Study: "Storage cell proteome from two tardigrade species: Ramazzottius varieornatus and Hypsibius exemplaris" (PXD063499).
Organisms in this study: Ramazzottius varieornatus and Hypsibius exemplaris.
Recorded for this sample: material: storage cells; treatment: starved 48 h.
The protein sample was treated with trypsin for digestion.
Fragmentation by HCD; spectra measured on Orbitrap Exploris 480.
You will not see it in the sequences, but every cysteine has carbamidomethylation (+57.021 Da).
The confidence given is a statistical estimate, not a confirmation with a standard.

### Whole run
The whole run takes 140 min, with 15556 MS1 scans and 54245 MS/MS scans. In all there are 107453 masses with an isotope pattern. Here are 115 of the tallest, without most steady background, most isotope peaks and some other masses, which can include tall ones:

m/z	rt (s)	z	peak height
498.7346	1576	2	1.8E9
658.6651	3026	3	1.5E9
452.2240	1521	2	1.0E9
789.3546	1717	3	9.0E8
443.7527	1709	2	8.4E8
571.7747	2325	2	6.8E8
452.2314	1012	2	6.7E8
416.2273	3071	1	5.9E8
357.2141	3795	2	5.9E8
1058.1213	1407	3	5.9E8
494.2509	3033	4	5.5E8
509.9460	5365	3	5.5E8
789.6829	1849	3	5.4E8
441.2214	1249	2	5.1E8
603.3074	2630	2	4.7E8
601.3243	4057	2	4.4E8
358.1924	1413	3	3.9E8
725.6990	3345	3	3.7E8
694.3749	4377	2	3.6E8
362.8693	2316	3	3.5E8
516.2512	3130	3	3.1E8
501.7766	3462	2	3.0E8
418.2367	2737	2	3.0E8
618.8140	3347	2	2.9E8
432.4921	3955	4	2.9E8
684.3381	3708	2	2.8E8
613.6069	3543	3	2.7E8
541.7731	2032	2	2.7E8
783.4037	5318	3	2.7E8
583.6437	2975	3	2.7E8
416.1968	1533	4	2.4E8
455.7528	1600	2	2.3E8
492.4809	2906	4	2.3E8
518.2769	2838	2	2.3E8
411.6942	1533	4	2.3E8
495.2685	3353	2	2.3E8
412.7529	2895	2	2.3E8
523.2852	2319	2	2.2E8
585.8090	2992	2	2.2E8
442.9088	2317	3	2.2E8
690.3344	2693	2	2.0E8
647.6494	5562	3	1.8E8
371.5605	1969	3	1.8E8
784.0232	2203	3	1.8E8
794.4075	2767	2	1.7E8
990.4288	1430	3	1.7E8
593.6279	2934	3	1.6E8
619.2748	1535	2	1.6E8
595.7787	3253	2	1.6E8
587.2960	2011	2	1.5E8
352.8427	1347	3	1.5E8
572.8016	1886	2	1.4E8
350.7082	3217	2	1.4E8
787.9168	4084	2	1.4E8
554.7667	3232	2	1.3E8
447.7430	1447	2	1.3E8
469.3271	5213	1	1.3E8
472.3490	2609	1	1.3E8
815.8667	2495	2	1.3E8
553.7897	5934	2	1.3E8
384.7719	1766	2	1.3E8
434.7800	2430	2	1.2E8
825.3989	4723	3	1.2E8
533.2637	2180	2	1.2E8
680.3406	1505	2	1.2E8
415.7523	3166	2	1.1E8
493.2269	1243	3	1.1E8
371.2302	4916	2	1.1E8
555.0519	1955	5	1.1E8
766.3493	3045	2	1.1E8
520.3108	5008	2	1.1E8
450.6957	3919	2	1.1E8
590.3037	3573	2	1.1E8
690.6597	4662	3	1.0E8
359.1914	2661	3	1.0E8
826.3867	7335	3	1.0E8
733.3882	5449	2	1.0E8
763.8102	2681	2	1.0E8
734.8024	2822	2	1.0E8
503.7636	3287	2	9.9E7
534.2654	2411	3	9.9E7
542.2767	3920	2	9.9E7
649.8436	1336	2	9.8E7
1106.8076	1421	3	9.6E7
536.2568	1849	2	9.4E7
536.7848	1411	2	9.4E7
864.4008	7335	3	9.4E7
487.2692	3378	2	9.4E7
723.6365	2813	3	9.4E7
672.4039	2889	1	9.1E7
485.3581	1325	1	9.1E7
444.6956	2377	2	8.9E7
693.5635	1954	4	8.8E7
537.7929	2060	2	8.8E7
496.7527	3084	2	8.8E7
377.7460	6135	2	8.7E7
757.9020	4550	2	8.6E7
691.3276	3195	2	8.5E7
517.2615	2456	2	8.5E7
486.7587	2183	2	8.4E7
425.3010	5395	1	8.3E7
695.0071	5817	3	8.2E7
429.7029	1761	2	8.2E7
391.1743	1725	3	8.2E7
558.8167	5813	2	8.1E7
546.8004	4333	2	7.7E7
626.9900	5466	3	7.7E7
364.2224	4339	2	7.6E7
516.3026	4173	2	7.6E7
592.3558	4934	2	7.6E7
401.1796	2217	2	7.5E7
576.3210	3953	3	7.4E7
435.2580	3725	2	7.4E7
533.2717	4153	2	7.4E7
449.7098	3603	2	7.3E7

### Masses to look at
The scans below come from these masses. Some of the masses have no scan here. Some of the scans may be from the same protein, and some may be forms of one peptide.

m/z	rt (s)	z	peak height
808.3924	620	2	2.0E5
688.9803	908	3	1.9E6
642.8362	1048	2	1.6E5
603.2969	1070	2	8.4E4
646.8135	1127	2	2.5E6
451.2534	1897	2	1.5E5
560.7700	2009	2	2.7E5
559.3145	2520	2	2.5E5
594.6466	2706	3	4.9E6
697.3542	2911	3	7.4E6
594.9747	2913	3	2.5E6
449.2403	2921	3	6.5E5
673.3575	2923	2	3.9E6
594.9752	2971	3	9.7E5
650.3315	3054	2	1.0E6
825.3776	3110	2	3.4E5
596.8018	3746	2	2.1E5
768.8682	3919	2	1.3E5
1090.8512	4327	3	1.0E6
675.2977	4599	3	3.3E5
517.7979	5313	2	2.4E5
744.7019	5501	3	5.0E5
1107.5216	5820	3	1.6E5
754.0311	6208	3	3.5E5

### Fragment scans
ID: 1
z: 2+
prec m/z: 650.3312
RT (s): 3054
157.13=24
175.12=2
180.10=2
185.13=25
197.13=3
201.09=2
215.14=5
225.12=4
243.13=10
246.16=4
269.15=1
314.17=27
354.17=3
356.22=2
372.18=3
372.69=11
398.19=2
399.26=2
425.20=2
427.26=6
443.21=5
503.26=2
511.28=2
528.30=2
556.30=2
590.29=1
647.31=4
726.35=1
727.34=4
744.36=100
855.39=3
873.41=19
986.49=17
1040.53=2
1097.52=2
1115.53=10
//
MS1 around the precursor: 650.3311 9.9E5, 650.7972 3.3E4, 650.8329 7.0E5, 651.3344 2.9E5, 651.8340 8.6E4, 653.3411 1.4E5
Call: ALELEPGSQEAR
Certainty: almost certain, 99%
Source protein: Stress-induced-phosphoprotein 1 (RvY_09534-1, A0A1D1V9N3)
Peak annotations:
a2 157.13
y1 175.12
b2 185.13
internal EA 201.09
internal LE-CO 215.14
internal LE-H2O 225.12
internal LE 243.13
y2 246.16
b3 314.17
internal ELE-H2O 354.17
internal LEL 356.22
internal ELE 372.18
y7++ 372.69
a4 399.26
b4 427.26
y4 503.26
a5 528.30
b5 556.30
y5 590.29
y6 647.31
y7-H2O 726.35
y7-NH3 727.34
y7 744.36
y8-H2O 855.39
y8 873.41
y9 986.49
y10-H2O 1097.52
y10 1115.53

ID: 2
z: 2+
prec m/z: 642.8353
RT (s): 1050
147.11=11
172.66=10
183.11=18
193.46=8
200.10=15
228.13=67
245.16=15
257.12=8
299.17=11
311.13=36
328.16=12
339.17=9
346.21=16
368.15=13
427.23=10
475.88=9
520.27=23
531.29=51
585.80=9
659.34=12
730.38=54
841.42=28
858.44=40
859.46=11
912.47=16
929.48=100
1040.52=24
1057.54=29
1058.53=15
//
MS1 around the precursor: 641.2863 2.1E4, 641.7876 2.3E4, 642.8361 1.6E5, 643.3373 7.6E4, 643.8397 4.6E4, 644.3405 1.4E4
Call: GAVQAQAQGQAQK
Certainty: almost certain, 99%
Source protein: Uncharacterized protein (RvY_00879-1, A0A1D1ULI0)
Peak annotations:
y1 147.11
internal QA 200.10
b3 228.13
internal AQG 257.12
internal AVQ 299.17
internal QAQ 328.16
b4-NH3 339.17
y3 346.21
b5 427.23
y5 531.29
y6 659.34
y7 730.38
y8-NH3 841.42
y8 858.44
y9-NH3 912.47
y9 929.48
y10-NH3 1040.52
y10 1057.54

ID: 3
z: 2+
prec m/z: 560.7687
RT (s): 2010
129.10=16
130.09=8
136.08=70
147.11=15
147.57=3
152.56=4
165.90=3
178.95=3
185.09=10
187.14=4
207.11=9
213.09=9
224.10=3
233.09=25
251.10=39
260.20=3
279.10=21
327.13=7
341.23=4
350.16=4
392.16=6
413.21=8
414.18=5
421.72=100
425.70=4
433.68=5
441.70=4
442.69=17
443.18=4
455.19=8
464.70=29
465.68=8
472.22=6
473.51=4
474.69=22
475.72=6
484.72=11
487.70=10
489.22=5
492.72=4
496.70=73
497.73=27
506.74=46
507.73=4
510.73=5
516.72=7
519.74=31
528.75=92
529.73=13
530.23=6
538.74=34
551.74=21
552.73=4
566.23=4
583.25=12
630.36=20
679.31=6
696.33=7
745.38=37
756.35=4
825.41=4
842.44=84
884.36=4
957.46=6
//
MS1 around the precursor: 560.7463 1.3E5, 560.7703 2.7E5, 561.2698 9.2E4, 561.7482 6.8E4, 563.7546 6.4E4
Call: YDPDNQQLK
Certainty: highly likely, 90%
Source protein: Stress-induced-phosphoprotein 1 (RvY_09534-1, A0A1D1V9N3)
Peak annotations:
y1-H2O 129.10
y1-NH3 130.09
Y immonium 136.08
y1 147.11
a2 251.10
y2 260.20
b2 279.10
internal PDN 327.13
y7-NH3++ 413.21
y7++ 421.72
internal PDNQ 455.19
internal PDNQQ 583.25
y5 630.36
internal PDNQQL 696.33
y6 745.38
y7-NH3 825.41
y7 842.44
y8 957.46

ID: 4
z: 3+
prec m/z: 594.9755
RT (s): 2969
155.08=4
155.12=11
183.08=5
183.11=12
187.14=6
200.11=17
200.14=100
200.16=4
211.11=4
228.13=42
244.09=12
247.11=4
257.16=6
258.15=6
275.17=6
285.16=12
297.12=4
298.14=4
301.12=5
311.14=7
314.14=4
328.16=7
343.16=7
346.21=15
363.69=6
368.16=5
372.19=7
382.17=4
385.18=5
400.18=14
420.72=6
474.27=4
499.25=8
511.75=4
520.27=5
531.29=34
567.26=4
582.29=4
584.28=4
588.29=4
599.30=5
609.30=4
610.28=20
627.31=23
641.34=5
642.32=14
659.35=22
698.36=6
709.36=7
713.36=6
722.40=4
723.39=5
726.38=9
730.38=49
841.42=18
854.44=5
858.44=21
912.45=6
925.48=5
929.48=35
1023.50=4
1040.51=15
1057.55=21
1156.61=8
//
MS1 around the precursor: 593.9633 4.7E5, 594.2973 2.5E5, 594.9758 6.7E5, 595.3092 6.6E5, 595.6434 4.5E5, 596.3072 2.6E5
Against scan 2, the neutral mass is about 498.25 Da heavier. The peaks in common include scan 2's y3, y5, y6, y7, y8, y9 and y10. Moved by the same mass: scan 2's b3 to 726.38 (b8 here), b5 to 925.48 (b10 here).
Call: NIGVN(deam)GAVQAQAQGQAQK
Certainty: highly likely, 95%
Source protein: Uncharacterized protein (RvY_00879-1, A0A1D1ULI0)
Peak annotations:
internal QA 200.11
a2 200.14
b2-NH3 211.11
b2 228.13
internal N(deam)GA 244.09
a3 257.16
y2-NH3 258.15
y2 275.17
b3 285.16
internal QGQ 314.14
internal QAQ 328.16
internal VN(deam)GA 343.16
y3 346.21
internal QAQG 385.18
y4 474.27
b5 499.25
y5 531.29
b7-H2O 609.30
b7-NH3 610.28
b7 627.31
y6-NH3 642.32
y6 659.35
b8-NH3 709.36
y7-NH3 713.36
b8 726.38
y7 730.38
y8-NH3 841.42
b9 854.44
y8 858.44
y9-NH3 912.45
b10 925.48
y9 929.48
y10-NH3 1040.51
y10 1057.55
y11 1156.61

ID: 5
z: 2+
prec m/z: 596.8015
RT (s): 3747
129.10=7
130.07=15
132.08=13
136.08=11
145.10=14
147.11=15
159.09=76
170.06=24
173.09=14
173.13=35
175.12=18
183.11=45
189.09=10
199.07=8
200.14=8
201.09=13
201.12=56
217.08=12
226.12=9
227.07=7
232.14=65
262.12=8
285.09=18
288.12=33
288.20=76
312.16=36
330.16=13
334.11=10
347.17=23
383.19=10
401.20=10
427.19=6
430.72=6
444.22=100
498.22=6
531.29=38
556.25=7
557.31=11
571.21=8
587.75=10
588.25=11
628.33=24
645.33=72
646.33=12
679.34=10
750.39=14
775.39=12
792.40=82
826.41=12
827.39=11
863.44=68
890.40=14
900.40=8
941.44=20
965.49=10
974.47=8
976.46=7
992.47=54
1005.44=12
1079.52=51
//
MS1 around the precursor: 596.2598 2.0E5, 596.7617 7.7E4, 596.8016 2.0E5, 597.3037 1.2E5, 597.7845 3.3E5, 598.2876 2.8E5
Call: LSEAFNGADLR
Certainty: almost certain, 99%
Source protein: AAA+ ATPase domain-containing protein (RvY_04340-1, A0A1D1UX23)
Peak annotations:
internal EA-CO 173.09
a2 173.13
y1 175.12
b2-H2O 183.11
internal SE-CO 189.09
internal SE-H2O 199.07
internal EA 201.09
b2 201.12
internal SE 217.08
internal FN 262.12
internal SEA 288.12
y2 288.20
b3-H2O 312.16
b3 330.16
b4-H2O 383.19
b4 401.20
y5 531.29
y6 645.33
y7-NH3 775.39
y7 792.40
y8 863.44
y9-H2O 974.47
y9 992.47
y10 1079.52

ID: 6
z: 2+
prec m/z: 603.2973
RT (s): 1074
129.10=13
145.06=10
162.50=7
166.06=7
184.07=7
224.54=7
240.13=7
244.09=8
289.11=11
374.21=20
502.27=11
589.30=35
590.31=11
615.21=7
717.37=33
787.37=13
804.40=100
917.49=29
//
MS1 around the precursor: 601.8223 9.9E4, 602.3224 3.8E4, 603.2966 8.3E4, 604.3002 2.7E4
Call: GSGSLSQSQAQR
Certainty: almost certain, 99%
Source protein: Uncharacterized protein (RvY_00879-1, A0A1D1ULI0)
Peak annotations:
b2 145.06
b3-H2O 184.07
b4 289.11
y3 374.21
y4 502.27
y5 589.30
y6 717.37
y7-NH3 787.37
y7 804.40
y8 917.49

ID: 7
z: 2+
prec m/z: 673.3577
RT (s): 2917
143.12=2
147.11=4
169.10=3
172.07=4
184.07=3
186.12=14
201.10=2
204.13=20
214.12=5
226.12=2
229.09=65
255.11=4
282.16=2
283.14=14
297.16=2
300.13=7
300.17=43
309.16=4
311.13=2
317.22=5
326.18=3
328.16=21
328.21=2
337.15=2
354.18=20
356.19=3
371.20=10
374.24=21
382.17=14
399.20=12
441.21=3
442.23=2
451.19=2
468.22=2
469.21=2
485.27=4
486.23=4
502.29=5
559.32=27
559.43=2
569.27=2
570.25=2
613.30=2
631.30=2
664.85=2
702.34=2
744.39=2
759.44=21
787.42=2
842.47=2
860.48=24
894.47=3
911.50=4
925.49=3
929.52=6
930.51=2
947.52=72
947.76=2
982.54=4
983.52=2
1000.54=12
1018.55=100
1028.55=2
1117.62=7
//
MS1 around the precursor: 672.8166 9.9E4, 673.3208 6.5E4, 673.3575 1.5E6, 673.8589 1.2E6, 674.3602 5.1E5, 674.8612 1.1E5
Call: GGNVASTSLGQGIGK
Certainty: almost certain, 99%
Source protein: Uncharacterized protein (RvY_00879-1, A0A1D1ULI0)
Peak annotations:
y1 147.11
internal GN 172.07
y2-H2O 186.12
a3 201.10
y2 204.13
internal NV 214.12
b3 229.09
a4 300.17
b4-NH3 311.13
y3 317.22
b4 328.16
internal LGQG 356.19
a5 371.20
y4 374.24
b5-NH3 382.17
b5 399.20
b6-H2O 468.22
b6-NH3 469.21
y5-NH3 485.27
b6 486.23
y6 559.32
b7-H2O 569.27
b7-NH3 570.25
prec-NH3++ 664.85
y8 759.44
y9-H2O 842.47
y9 860.48
y10 947.52
y11-H2O 1000.54
y11 1018.55
y12 1117.62

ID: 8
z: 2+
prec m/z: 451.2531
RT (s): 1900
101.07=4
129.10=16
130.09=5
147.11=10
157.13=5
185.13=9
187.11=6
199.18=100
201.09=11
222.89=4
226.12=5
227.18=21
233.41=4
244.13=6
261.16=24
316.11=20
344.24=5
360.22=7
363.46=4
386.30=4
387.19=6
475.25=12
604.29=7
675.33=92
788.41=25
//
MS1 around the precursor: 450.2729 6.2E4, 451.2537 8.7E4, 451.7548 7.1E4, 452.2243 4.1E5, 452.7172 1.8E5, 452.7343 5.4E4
Call: IIAEDVNK
Certainty: almost certain, 99%
Source protein: Acetyltransferase component of pyruvate dehydrogenase complex (RvY_17201-1, A0A1D1W1B3)
Peak annotations:
y1-H2O 129.10
y1-NH3 130.09
y1 147.11
internal IA-CO 157.13
internal IA 185.13
a2 199.18
internal AE 201.09
b2 227.18
y2-NH3 244.13
y2 261.16
internal AED 316.11
y3 360.22
y4 475.25
y5 604.29
y6 675.33
y7 788.41

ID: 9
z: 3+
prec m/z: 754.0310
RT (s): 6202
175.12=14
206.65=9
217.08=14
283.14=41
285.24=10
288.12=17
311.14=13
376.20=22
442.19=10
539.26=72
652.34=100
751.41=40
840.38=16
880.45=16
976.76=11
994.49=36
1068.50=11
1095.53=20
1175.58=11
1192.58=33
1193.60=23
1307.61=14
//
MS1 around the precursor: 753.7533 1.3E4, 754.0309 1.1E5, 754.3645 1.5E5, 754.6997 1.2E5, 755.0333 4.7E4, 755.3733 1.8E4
Call: FYSEALELDPTNEVLYSNR
Certainty: almost certain, 99%
Source protein: Stress-induced-phosphoprotein 1 (RvY_09534-1, A0A1D1V9N3)
Peak annotations:
y1 175.12
internal SE 217.08
a2 283.14
internal SEA 288.12
b2 311.14
y3 376.20
internal PTNE 442.19
y4 539.26
y5 652.34
y6 751.41
b7 840.38
y7 880.45
y8 994.49
y10-NH3 1175.58
y10 1192.58
y11 1307.61

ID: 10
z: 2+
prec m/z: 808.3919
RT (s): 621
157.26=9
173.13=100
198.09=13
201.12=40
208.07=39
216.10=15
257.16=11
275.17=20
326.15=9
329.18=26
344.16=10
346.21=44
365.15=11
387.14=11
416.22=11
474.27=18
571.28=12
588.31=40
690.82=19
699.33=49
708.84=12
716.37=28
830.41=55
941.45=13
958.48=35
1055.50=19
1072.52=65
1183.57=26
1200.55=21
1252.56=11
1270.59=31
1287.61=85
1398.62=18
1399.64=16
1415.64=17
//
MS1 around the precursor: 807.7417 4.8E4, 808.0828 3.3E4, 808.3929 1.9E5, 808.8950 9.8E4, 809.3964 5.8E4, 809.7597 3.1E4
Call: TVQSQNQNQNQAQK
Certainty: almost certain, 99%
Source protein: Uncharacterized protein (RvY_00879-1, A0A1D1ULI0)
Peak annotations:
a2 173.13
internal QS-H2O 198.09
b2 201.12
internal QS 216.10
y2-H2O 257.16
y2 275.17
internal QSQ-H2O 326.15
b3 329.18
internal QSQ 344.16
y3 346.21
b4 416.22
y4 474.27
y5-NH3 571.28
y5 588.31
y6 716.37
y7 830.41
y8-NH3 941.45
y8 958.48
y9-NH3 1055.50
y9 1072.52
b11 1270.59
y11 1287.61

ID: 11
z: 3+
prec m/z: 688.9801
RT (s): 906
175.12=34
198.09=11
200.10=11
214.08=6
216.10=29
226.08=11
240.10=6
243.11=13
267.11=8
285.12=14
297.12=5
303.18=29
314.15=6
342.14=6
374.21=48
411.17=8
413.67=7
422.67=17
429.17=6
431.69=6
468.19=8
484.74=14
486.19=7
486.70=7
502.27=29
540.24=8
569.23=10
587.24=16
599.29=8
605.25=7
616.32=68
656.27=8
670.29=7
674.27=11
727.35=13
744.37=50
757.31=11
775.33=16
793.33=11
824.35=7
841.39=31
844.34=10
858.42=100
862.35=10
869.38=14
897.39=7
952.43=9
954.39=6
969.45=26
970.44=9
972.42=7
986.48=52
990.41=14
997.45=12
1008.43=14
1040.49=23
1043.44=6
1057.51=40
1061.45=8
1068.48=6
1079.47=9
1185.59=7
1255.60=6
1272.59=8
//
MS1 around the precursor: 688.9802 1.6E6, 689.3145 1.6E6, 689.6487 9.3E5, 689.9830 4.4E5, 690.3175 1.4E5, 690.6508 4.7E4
Call: AGSSGSGTSTSQAQNQNQAQR
Certainty: almost certain, 99%
Source protein: Uncharacterized protein (RvY_00879-1, A0A1D1ULI0)
Peak annotations:
y1 175.12
b3-H2O 198.09
internal QA 200.10
b3 216.10
internal QN 243.11
b4-H2O 285.12
y2 303.18
internal AQN 314.15
b5-H2O 342.14
y3 374.21
b6-H2O 429.17
b7-H2O 486.19
y4 502.27
b8-H2O 587.24
y5-NH3 599.29
b8 605.25
y5 616.32
b9-H2O 674.27
y6-NH3 727.35
y6 744.37
b10-H2O 775.33
b10 793.33
y7-NH3 841.39
y7 858.42
b11-H2O 862.35
y8-NH3 969.45
y8 986.48
b12-H2O 990.41
y20++ 997.45
b12 1008.43
y9-NH3 1040.49
y9 1057.51
b13-H2O 1061.45

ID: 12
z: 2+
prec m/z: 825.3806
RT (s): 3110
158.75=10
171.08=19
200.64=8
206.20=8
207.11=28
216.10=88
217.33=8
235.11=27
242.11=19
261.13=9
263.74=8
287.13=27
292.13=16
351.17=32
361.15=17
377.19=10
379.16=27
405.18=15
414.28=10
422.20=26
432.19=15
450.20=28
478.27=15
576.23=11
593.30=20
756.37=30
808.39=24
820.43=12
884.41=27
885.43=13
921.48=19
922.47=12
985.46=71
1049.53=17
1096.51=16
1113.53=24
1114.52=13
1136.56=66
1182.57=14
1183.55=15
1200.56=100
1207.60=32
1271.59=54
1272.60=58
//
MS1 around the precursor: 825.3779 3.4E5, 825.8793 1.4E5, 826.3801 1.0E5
Call: SGAYASQTQYDM(ox)ALK
Certainty: almost certain, 99%
Source protein: Stress-induced-phosphoprotein 1 (RvY_09534-1, A0A1D1V9N3)
Peak annotations:
internal AY-CO 207.11
b3 216.10
internal AY 235.11
internal ASQ 287.13
internal QY 292.13
a4 351.17
b4-H2O 361.15
b4 379.16
a5 422.20
b5-H2O 432.19
b5 450.20
y4 478.27
y5 593.30
y6 756.37
y7 884.41
y8 985.46
y9-CH4SO 1049.53
y9-NH3 1096.51
y9 1113.53
y10-CH4SO 1136.56
y10-H2O 1182.57
y10-NH3 1183.55
y10 1200.56
y11-CH4SO 1207.60
y11 1271.59
y11 M+1 1272.60

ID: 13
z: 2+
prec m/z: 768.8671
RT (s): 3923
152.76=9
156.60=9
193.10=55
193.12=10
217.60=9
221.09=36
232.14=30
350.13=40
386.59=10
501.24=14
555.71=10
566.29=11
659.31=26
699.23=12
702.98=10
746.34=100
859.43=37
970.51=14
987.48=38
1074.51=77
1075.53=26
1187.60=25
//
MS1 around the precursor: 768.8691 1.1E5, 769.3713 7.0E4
Call: GYELSQISGTGPDGR
Certainty: almost certain, 99%
Source protein: Acetyltransferase component of pyruvate dehydrogenase complex (RvY_17201-1, A0A1D1W1B3)
Peak annotations:
a2 193.10
b2 221.09
y2 232.14
b3 350.13
y5 501.24
y7 659.31
y8 746.34
y9 859.43
y10 987.48
y11 1074.51
y12 1187.60

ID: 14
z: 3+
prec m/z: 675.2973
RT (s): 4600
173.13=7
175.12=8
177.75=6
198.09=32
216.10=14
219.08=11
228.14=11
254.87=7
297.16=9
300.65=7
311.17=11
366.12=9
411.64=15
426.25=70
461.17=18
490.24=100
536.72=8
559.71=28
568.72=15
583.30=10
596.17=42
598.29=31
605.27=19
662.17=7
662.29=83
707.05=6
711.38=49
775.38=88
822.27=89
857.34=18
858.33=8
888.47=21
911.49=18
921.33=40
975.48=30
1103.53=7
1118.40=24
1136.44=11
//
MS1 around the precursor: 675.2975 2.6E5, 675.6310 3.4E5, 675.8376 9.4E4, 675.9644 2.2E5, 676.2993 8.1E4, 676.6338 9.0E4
Call: M(diox)AMDDPEVQSIIGDPAM(ox)R
Certainty: more likely than not, 70%
Also possible: MAM(diox)DDPEVQSIIGDPAM(ox)R - less likely, 15%; something unlisted - less likely, 15%
The peaks do not settle the modification site.
Source protein: Stress-induced-phosphoprotein 1 (RvY_09534-1, A0A1D1V9N3)
Peak annotations for the leading candidate:
y1 175.12
internal QS-H2O 198.09
internal QS 216.10
internal AM(ox) 219.08
internal VQ 228.14
b3 366.12
y4-CH4SO 426.25
y4 490.24
b5 596.17
y6-CH4SO 598.29
y5 605.27
y6 662.29
y7-CH4SO 711.38
y7 775.38
b7 822.27
y8 888.47
y9-CH4SO 911.49
b8 921.33
y9 975.48
b10-H2O 1118.40
b10 1136.44

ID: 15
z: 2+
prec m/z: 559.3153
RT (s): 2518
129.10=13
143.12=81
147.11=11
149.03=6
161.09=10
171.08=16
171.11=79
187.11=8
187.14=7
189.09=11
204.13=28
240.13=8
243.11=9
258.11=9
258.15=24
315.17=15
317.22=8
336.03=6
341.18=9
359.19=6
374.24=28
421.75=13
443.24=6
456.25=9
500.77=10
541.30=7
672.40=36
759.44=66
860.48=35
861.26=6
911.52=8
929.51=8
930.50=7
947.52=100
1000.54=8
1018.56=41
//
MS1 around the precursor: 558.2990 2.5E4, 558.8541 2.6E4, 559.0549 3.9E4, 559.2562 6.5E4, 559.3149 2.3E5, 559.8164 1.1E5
Relative to scan 7, the neutral mass is about 228.08 Da lighter. Recurring here: that scan's y1, y2, y3, y4, y8, y9, y10 and y11. Moved by the same mass: scan 7's b5 to 171.11 (b2 here), b6 to 258.15 (b3 here).
Call: VASTSLGQGIGK
Certainty: almost certain, 99%
Source protein: Uncharacterized protein (RvY_00879-1, A0A1D1ULI0)
Peak annotations:
y1-H2O 129.10
a2 143.12
y1 147.11
internal ST-CO 161.09
internal ST-H2O 171.08
b2 171.11
y2-NH3 187.11
internal ST 189.09
y2 204.13
b3-H2O 240.13
internal GQG 243.11
b3 258.15
y3 317.22
b4-H2O 341.18
b4 359.19
y4 374.24
y9-H2O++ 421.75
y11-H2O++ 500.77
b6-H2O 541.30
y7 672.40
y8 759.44
y9 860.48
y10-H2O 929.51
y10-NH3 930.50
y10 947.52
y11-H2O 1000.54
y11 1018.56

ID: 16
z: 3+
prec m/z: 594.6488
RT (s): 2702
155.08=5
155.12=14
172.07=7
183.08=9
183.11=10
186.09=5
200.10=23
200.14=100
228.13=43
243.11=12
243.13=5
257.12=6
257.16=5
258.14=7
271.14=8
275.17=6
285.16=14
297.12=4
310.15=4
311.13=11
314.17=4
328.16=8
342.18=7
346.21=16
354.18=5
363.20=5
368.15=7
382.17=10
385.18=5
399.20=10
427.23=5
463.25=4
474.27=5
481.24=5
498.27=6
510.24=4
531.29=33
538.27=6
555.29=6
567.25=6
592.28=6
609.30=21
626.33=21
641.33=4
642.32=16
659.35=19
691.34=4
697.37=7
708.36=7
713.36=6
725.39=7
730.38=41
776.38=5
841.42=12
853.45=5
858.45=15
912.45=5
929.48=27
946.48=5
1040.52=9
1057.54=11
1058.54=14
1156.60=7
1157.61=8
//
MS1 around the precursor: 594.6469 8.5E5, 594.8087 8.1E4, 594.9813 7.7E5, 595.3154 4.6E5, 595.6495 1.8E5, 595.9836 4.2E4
Against scan 4, the neutral mass is about 0.98 Da lighter. Shared peaks include that scan's y4, y5, y6, y7, y8, y9, y10 and y11. Moved by the same mass: scan 4's b5 to 498.27, b7 to 626.33, b8 to 725.39, b9 to 853.45.
Call: NIGVNGAVQAQAQGQAQK
Certainty: almost certain, 98%
Source protein: Uncharacterized protein (RvY_00879-1, A0A1D1ULI0)
Peak annotations:
internal NG 172.07
internal QG 186.09
internal QA 200.10
a2 200.14
b2 228.13
internal NGA 243.11
internal AQG 257.12
a3 257.16
y2-NH3 258.14
internal GVN 271.14
y2 275.17
b3 285.16
internal QAQ 328.16
internal VNGA 342.18
y3 346.21
internal QAQG 385.18
internal QAQA 399.20
internal VQAQ 427.23
y4 474.27
b5-NH3 481.24
b5 498.27
y5 531.29
b6-NH3 538.27
b6 555.29
b7-NH3 609.30
b7 626.33
y6-NH3 642.32
y6 659.35
y14-NH3++ 691.34
b8-NH3 708.36
y7-NH3 713.36
b8 725.39
y7 730.38
y8-NH3 841.42
b9 853.45
y8 858.45
y9-NH3 912.45
y9 929.48
y10-NH3 1040.52
y10 1057.54
y10 M+1 1058.54
y11 1156.60
y11 M+1 1157.61

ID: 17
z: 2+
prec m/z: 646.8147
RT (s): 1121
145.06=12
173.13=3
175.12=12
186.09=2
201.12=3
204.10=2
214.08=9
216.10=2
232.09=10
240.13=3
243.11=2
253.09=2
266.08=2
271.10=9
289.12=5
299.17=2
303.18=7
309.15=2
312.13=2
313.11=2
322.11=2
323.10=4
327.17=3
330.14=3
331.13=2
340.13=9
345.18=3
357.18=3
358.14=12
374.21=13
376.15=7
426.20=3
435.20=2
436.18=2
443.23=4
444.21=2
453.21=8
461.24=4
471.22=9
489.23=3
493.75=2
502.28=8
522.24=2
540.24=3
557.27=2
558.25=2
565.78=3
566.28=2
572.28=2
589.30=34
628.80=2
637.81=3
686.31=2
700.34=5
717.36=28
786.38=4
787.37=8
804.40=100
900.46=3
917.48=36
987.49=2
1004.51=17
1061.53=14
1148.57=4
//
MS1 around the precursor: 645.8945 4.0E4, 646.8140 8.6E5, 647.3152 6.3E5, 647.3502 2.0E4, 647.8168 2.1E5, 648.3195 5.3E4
Compared with scan 6, the neutral mass is about 87.03 Da heavier. Shared peaks include scan 6's y3, y4, y5, y6, y7 and y8. Moved by the same mass: scan 6's b2 to 232.09 (b3 here), b4 to 376.15 (b5 here).
Call: SGSGSLSQSQAQR
Certainty: almost certain, 99%
Source protein: Uncharacterized protein (RvY_00879-1, A0A1D1ULI0)
Peak annotations:
b2 145.06
internal SL-CO 173.13
y1 175.12
internal SL 201.12
a3 204.10
b3-H2O 214.08
internal SQ 216.10
b3 232.09
b4-H2O 271.10
b4 289.12
y2 303.18
internal SGSL 345.18
b5-H2O 358.14
y3 374.21
b5 376.15
a6 461.24
b6-H2O 471.22
b6 489.23
y9-H2O++ 493.75
y4 502.28
b7-H2O 558.25
y11-H2O++ 565.78
y11-NH3++ 566.28
y5-NH3 572.28
y5 589.30
prec-H2O++ 637.81
b8-H2O 686.31
y6-NH3 700.34
y6 717.36
y7-H2O 786.38
y7-NH3 787.37
y7 804.40
y8-NH3 900.46
y8 917.48
y9-NH3 987.49
y9 1004.51
y10 1061.53
y11 1148.57

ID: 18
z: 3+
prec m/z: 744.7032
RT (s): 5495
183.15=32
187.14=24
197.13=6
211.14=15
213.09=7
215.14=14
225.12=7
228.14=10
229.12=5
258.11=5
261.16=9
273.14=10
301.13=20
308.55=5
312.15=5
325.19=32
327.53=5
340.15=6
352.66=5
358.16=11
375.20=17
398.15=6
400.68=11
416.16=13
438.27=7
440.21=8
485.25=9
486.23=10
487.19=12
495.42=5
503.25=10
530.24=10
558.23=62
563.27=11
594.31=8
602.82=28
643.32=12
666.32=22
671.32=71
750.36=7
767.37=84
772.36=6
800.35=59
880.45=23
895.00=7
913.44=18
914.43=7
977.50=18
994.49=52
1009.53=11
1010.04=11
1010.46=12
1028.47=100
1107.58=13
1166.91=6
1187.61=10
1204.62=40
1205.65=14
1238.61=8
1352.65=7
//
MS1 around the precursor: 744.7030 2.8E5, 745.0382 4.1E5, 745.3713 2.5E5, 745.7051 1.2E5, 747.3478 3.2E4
Call: HYDAAIELDPLNITYQNNK
Certainty: almost certain, 99%
Source protein: Stress-induced-phosphoprotein 1 (RvY_09534-1, A0A1D1V9N3)
Peak annotations:
internal PL-CO 183.15
internal IT-CO 187.14
internal IT-H2O 197.13
internal PL 211.14
internal DP 213.09
internal IT 215.14
internal LN 228.14
internal LD 229.12
y2 261.16
a2 273.14
b2 301.13
internal PLN 325.19
y3 375.20
b3-H2O 398.15
b7++ 400.68
b3 416.16
internal PLNI 438.27
internal DPLN 440.21
y4-H2O 485.25
y4-NH3 486.23
b4 487.19
y4 503.25
b5 558.23
y10-NH3++ 594.31
y10++ 602.82
a6 643.32
y5 666.32
b6 671.32
y6 767.37
a7 772.36
b7 800.35
y7 880.45
b8 913.44
y8 994.49
b9-H2O 1010.46
b9 1028.47
y9 1107.58
y10-NH3 1187.61
y10 1204.62
b11 1238.61
b12 1352.65

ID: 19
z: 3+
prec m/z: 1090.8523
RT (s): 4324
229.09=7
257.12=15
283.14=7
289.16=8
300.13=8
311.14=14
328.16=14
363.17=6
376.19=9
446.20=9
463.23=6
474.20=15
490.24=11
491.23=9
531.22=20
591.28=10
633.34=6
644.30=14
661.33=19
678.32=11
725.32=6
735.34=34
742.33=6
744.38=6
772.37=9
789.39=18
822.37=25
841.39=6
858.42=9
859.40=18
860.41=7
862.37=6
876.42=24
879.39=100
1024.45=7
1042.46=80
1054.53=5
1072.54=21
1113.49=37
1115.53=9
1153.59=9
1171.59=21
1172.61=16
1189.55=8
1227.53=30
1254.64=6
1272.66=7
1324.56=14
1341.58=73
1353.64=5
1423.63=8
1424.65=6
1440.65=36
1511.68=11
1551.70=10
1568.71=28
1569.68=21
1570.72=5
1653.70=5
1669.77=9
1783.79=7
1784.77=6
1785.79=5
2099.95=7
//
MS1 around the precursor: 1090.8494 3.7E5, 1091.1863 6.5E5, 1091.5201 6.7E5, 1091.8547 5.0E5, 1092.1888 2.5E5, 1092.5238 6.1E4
Call: QGAAYGIQSPVVTNTNTGAVNNAYGSGSTNSNR
Certainty: almost certain, 99%
Source protein: Uncharacterized protein (RvY_00879-1, A0A1D1ULI0)
Peak annotations:
internal NN 229.09
b3 257.12
y2 289.16
internal NNA 300.13
b4-NH3 311.14
b4 328.16
internal GAAY 363.17
y3 376.19
a5 463.23
b5-NH3 474.20
y4 490.24
b5 491.23
b6-NH3 531.22
y5 591.28
a7 633.34
b7-NH3 644.30
b7 661.33
y6 678.32
y7 735.34
b8-NH3 772.37
b8 789.39
y8 822.37
b9-H2O 858.42
b9-NH3 859.40
y9-NH3 862.37
b9 876.42
y9 879.39
y10-H2O 1024.45
y10 1042.46
b11-H2O 1054.53
b11 1072.54
y11 1113.49
b12-H2O 1153.59
y24-NH3++ 1189.55
y12 1227.53
b13-H2O 1254.64
b13 1272.66
y13-NH3 1324.56
y13 1341.58
y27-NH3++ 1353.64
y14-NH3 1423.63
y14 1440.65
y15 1511.68
y16 1568.71
y17 1669.77
y18 1783.79
y21 2099.95

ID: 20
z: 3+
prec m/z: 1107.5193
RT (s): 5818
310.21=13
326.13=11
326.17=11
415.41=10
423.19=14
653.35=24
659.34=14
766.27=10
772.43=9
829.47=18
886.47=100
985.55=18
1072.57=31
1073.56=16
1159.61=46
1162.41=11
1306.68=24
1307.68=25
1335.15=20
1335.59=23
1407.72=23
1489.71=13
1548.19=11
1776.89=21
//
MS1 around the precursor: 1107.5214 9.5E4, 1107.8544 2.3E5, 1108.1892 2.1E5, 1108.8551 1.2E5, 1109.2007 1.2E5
Call: EVDPLVYNM(ox)SHEDPGDVTFSSVGGLNEQIR
Certainty: highly likely, 90%
Source protein: AAA+ ATPase domain-containing protein (RvY_04340-1, A0A1D1UX23)
Peak annotations:
internal PLV 310.21
internal DPL 326.17
b4-H2O 423.19
b6 653.35
y5 659.34
y6 772.43
y8 886.47
y9 985.55
y10 1072.57
y11 1159.61
y12 1306.68
y12 M+1 1307.68
y13 1407.72

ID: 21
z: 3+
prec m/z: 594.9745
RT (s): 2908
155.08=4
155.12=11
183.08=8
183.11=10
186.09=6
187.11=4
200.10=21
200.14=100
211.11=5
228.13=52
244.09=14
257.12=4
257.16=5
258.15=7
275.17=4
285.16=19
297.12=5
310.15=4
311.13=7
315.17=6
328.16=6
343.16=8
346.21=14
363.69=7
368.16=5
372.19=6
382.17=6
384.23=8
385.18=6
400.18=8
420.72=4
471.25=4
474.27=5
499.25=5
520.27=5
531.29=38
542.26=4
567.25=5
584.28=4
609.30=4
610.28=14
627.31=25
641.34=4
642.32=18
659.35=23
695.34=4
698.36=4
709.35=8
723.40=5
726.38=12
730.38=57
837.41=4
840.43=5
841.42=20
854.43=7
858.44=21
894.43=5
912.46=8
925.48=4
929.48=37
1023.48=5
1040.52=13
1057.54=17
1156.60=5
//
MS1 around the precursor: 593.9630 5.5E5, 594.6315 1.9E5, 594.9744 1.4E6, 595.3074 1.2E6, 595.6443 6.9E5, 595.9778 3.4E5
The same precursor as scan 4. Recurring here: that scan's y4, y5, y6, y7, y8, y9, y10 and y11.
Call: NIGVN(deam)GAVQAQAQGQAQK
Certainty: almost certain, 98%
Source protein: Uncharacterized protein (RvY_00879-1, A0A1D1ULI0)
Peak annotations:
internal QG 186.09
internal QA 200.10
a2 200.14
b2-NH3 211.11
b2 228.13
internal N(deam)GA 244.09
internal AQG 257.12
a3 257.16
y2-NH3 258.15
y2 275.17
b3 285.16
internal QAQ 328.16
internal VN(deam)GA 343.16
y3 346.21
b4 384.23
y4 474.27
b5 499.25
y5 531.29
b7-H2O 609.30
b7-NH3 610.28
b7 627.31
y6-NH3 642.32
y6 659.35
b8-NH3 709.35
b8 726.38
y7 730.38
b9-NH3 837.41
y8-NH3 841.42
b9 854.43
y8 858.44
y9-NH3 912.46
y9 929.48
y10-NH3 1040.52
y10 1057.54
y11 1156.60

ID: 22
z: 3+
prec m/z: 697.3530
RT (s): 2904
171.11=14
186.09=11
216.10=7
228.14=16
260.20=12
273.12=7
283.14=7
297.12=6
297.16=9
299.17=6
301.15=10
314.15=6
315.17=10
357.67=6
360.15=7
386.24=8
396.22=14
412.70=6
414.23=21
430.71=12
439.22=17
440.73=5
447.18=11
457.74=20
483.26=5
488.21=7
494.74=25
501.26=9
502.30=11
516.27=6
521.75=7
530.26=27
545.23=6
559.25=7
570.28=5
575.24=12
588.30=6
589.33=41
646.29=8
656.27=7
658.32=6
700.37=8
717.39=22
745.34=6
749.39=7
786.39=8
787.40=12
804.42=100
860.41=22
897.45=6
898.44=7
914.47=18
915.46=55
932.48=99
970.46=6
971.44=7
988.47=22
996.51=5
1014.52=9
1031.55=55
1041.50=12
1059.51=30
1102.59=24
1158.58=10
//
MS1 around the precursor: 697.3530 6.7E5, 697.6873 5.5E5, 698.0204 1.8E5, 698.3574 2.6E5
Call: IGGSVSSSGQQAVQSQSNQLK
Certainty: almost certain, 99%
Source protein: Uncharacterized protein (RvY_00879-1, A0A1D1ULI0)
Peak annotations:
b2 171.11
internal GQ 186.09
internal QS 216.10
b3 228.14
y2 260.20
internal SGQ 273.12
b4-H2O 297.16
internal QAV 299.17
internal GGSV 301.15
internal GQQ 314.15
b4 315.17
internal SSGQ 360.15
a5 386.24
b5-H2O 396.22
b5 414.23
y8-H2O++ 457.74
b6-H2O 483.26
b6 501.26
y4 502.30
y9++ 516.27
b7 588.30
y5 589.33
y6-NH3 700.37
y6 717.39
y15-H2O++ 786.39
y7-NH3 787.40
y7 804.42
b10 860.41
y8-H2O 914.47
y8-NH3 915.46
y8 932.48
b11-H2O 970.46
b11-NH3 971.44
b11 988.47
y9-NH3 1014.52
y9 1031.55
b12-H2O 1041.50
b12 1059.51
y10 1102.59
b13 1158.58

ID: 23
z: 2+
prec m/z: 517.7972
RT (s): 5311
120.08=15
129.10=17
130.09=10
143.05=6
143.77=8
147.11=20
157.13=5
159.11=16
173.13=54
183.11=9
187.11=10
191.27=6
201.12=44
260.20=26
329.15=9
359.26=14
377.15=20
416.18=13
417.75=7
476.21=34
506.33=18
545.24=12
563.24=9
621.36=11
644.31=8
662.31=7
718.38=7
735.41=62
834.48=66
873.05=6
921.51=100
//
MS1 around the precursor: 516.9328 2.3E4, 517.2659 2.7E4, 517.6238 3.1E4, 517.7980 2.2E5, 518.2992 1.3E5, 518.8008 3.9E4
Call: LSVNDFVIK
Certainty: almost certain, 99%
Source protein: Acetyltransferase component of pyruvate dehydrogenase complex (RvY_17201-1, A0A1D1W1B3)
Peak annotations:
F immonium 120.08
y1-H2O 129.10
y1-NH3 130.09
y1 147.11
internal SV-CO 159.11
a2 173.13
b2-H2O 183.11
internal SV 187.11
b2 201.12
y2 260.20
internal VND 329.15
y3 359.26
internal NDF 377.15
internal SVND 416.18
internal VNDF 476.21
y4 506.33
y5 621.36
y6-NH3 718.38
y6 735.41
y7 834.48
y8 921.51

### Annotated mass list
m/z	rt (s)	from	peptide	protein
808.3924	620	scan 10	TVQSQNQNQNQAQK	Uncharacterized protein (A0A1D1ULI0)
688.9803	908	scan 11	AGSSGSGTSTSQAQNQNQAQR	Uncharacterized protein (A0A1D1ULI0)
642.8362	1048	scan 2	GAVQAQAQGQAQK	Uncharacterized protein (A0A1D1ULI0)
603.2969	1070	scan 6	GSGSLSQSQAQR	Uncharacterized protein (A0A1D1ULI0)
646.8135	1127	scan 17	SGSGSLSQSQAQR	Uncharacterized protein (A0A1D1ULI0)
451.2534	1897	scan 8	IIAEDVNK	Acetyltransferase component of pyruvate dehydrogenase complex (A0A1D1W1B3)
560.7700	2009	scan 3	YDPDNQQLK	Stress-induced-phosphoprotein 1 (A0A1D1V9N3)
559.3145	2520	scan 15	VASTSLGQGIGK	Uncharacterized protein (A0A1D1ULI0)
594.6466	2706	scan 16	NIGVNGAVQAQAQGQAQK	Uncharacterized protein (A0A1D1ULI0)
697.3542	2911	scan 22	IGGSVSSSGQQAVQSQSNQLK	Uncharacterized protein (A0A1D1ULI0)
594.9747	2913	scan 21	NIGVN(deam)GAVQAQAQGQAQK	Uncharacterized protein (A0A1D1ULI0)
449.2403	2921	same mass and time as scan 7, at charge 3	GGNVASTSLGQGIGK	Uncharacterized protein (A0A1D1ULI0)
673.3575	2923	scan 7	GGNVASTSLGQGIGK	Uncharacterized protein (A0A1D1ULI0)
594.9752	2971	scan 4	NIGVN(deam)GAVQAQAQGQAQK	Uncharacterized protein (A0A1D1ULI0)
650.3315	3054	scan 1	ALELEPGSQEAR	Stress-induced-phosphoprotein 1 (A0A1D1V9N3)
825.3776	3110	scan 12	SGAYASQTQYDM(ox)ALK	Stress-induced-phosphoprotein 1 (A0A1D1V9N3)
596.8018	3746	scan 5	LSEAFNGADLR	AAA+ ATPase domain-containing protein (A0A1D1UX23)
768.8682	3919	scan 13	GYELSQISGTGPDGR	Acetyltransferase component of pyruvate dehydrogenase complex (A0A1D1W1B3)
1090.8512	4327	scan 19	QGAAYGIQSPVVTNTNTGAVNNAYGSGSTNSNR	Uncharacterized protein (A0A1D1ULI0)
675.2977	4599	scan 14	M(diox)AMDDPEVQSIIGDPAM(ox)R (site uncertain)	Stress-induced-phosphoprotein 1 (A0A1D1V9N3)
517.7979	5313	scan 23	LSVNDFVIK	Acetyltransferase component of pyruvate dehydrogenase complex (A0A1D1W1B3)
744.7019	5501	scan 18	HYDAAIELDPLNITYQNNK	Stress-induced-phosphoprotein 1 (A0A1D1V9N3)
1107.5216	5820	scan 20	EVDPLVYNM(ox)SHEDPGDVTFSSVGGLNEQIR	AAA+ ATPase domain-containing protein (A0A1D1UX23)
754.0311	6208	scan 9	FYSEALELDPTNEVLYSNR	Stress-induced-phosphoprotein 1 (A0A1D1V9N3)

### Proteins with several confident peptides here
- Scans 1, 3, 9, 12, 14 and 18: 6 peptides of Stress-induced-phosphoprotein 1 (RvY_09534-1, A0A1D1V9N3). These scans cover residues 27-60, 102-110, 280-298, 487-498 and 518-535 of its 573 residues.
- Scans 2, 4, 6, 7, 10, 11, 15, 16, 17, 19, 21 and 22: 10 peptides of Uncharacterized protein (RvY_00879-1, A0A1D1ULI0). These scans cover residues 234-266, 562-588, 632-652, 838-870 and 947-967 of its 975 residues.
- Scans 5 and 20: 2 peptides of AAA+ ATPase domain-containing protein (RvY_04340-1, A0A1D1UX23). These scans cover residues 115-144 and 335-345 of its 390 residues.
- Scans 8, 13 and 23: 3 peptides of Acetyltransferase component of pyruvate dehydrogenase complex (RvY_17201-1, A0A1D1W1B3). These scans cover residues 390-412 and 505-513 of its 679 residues.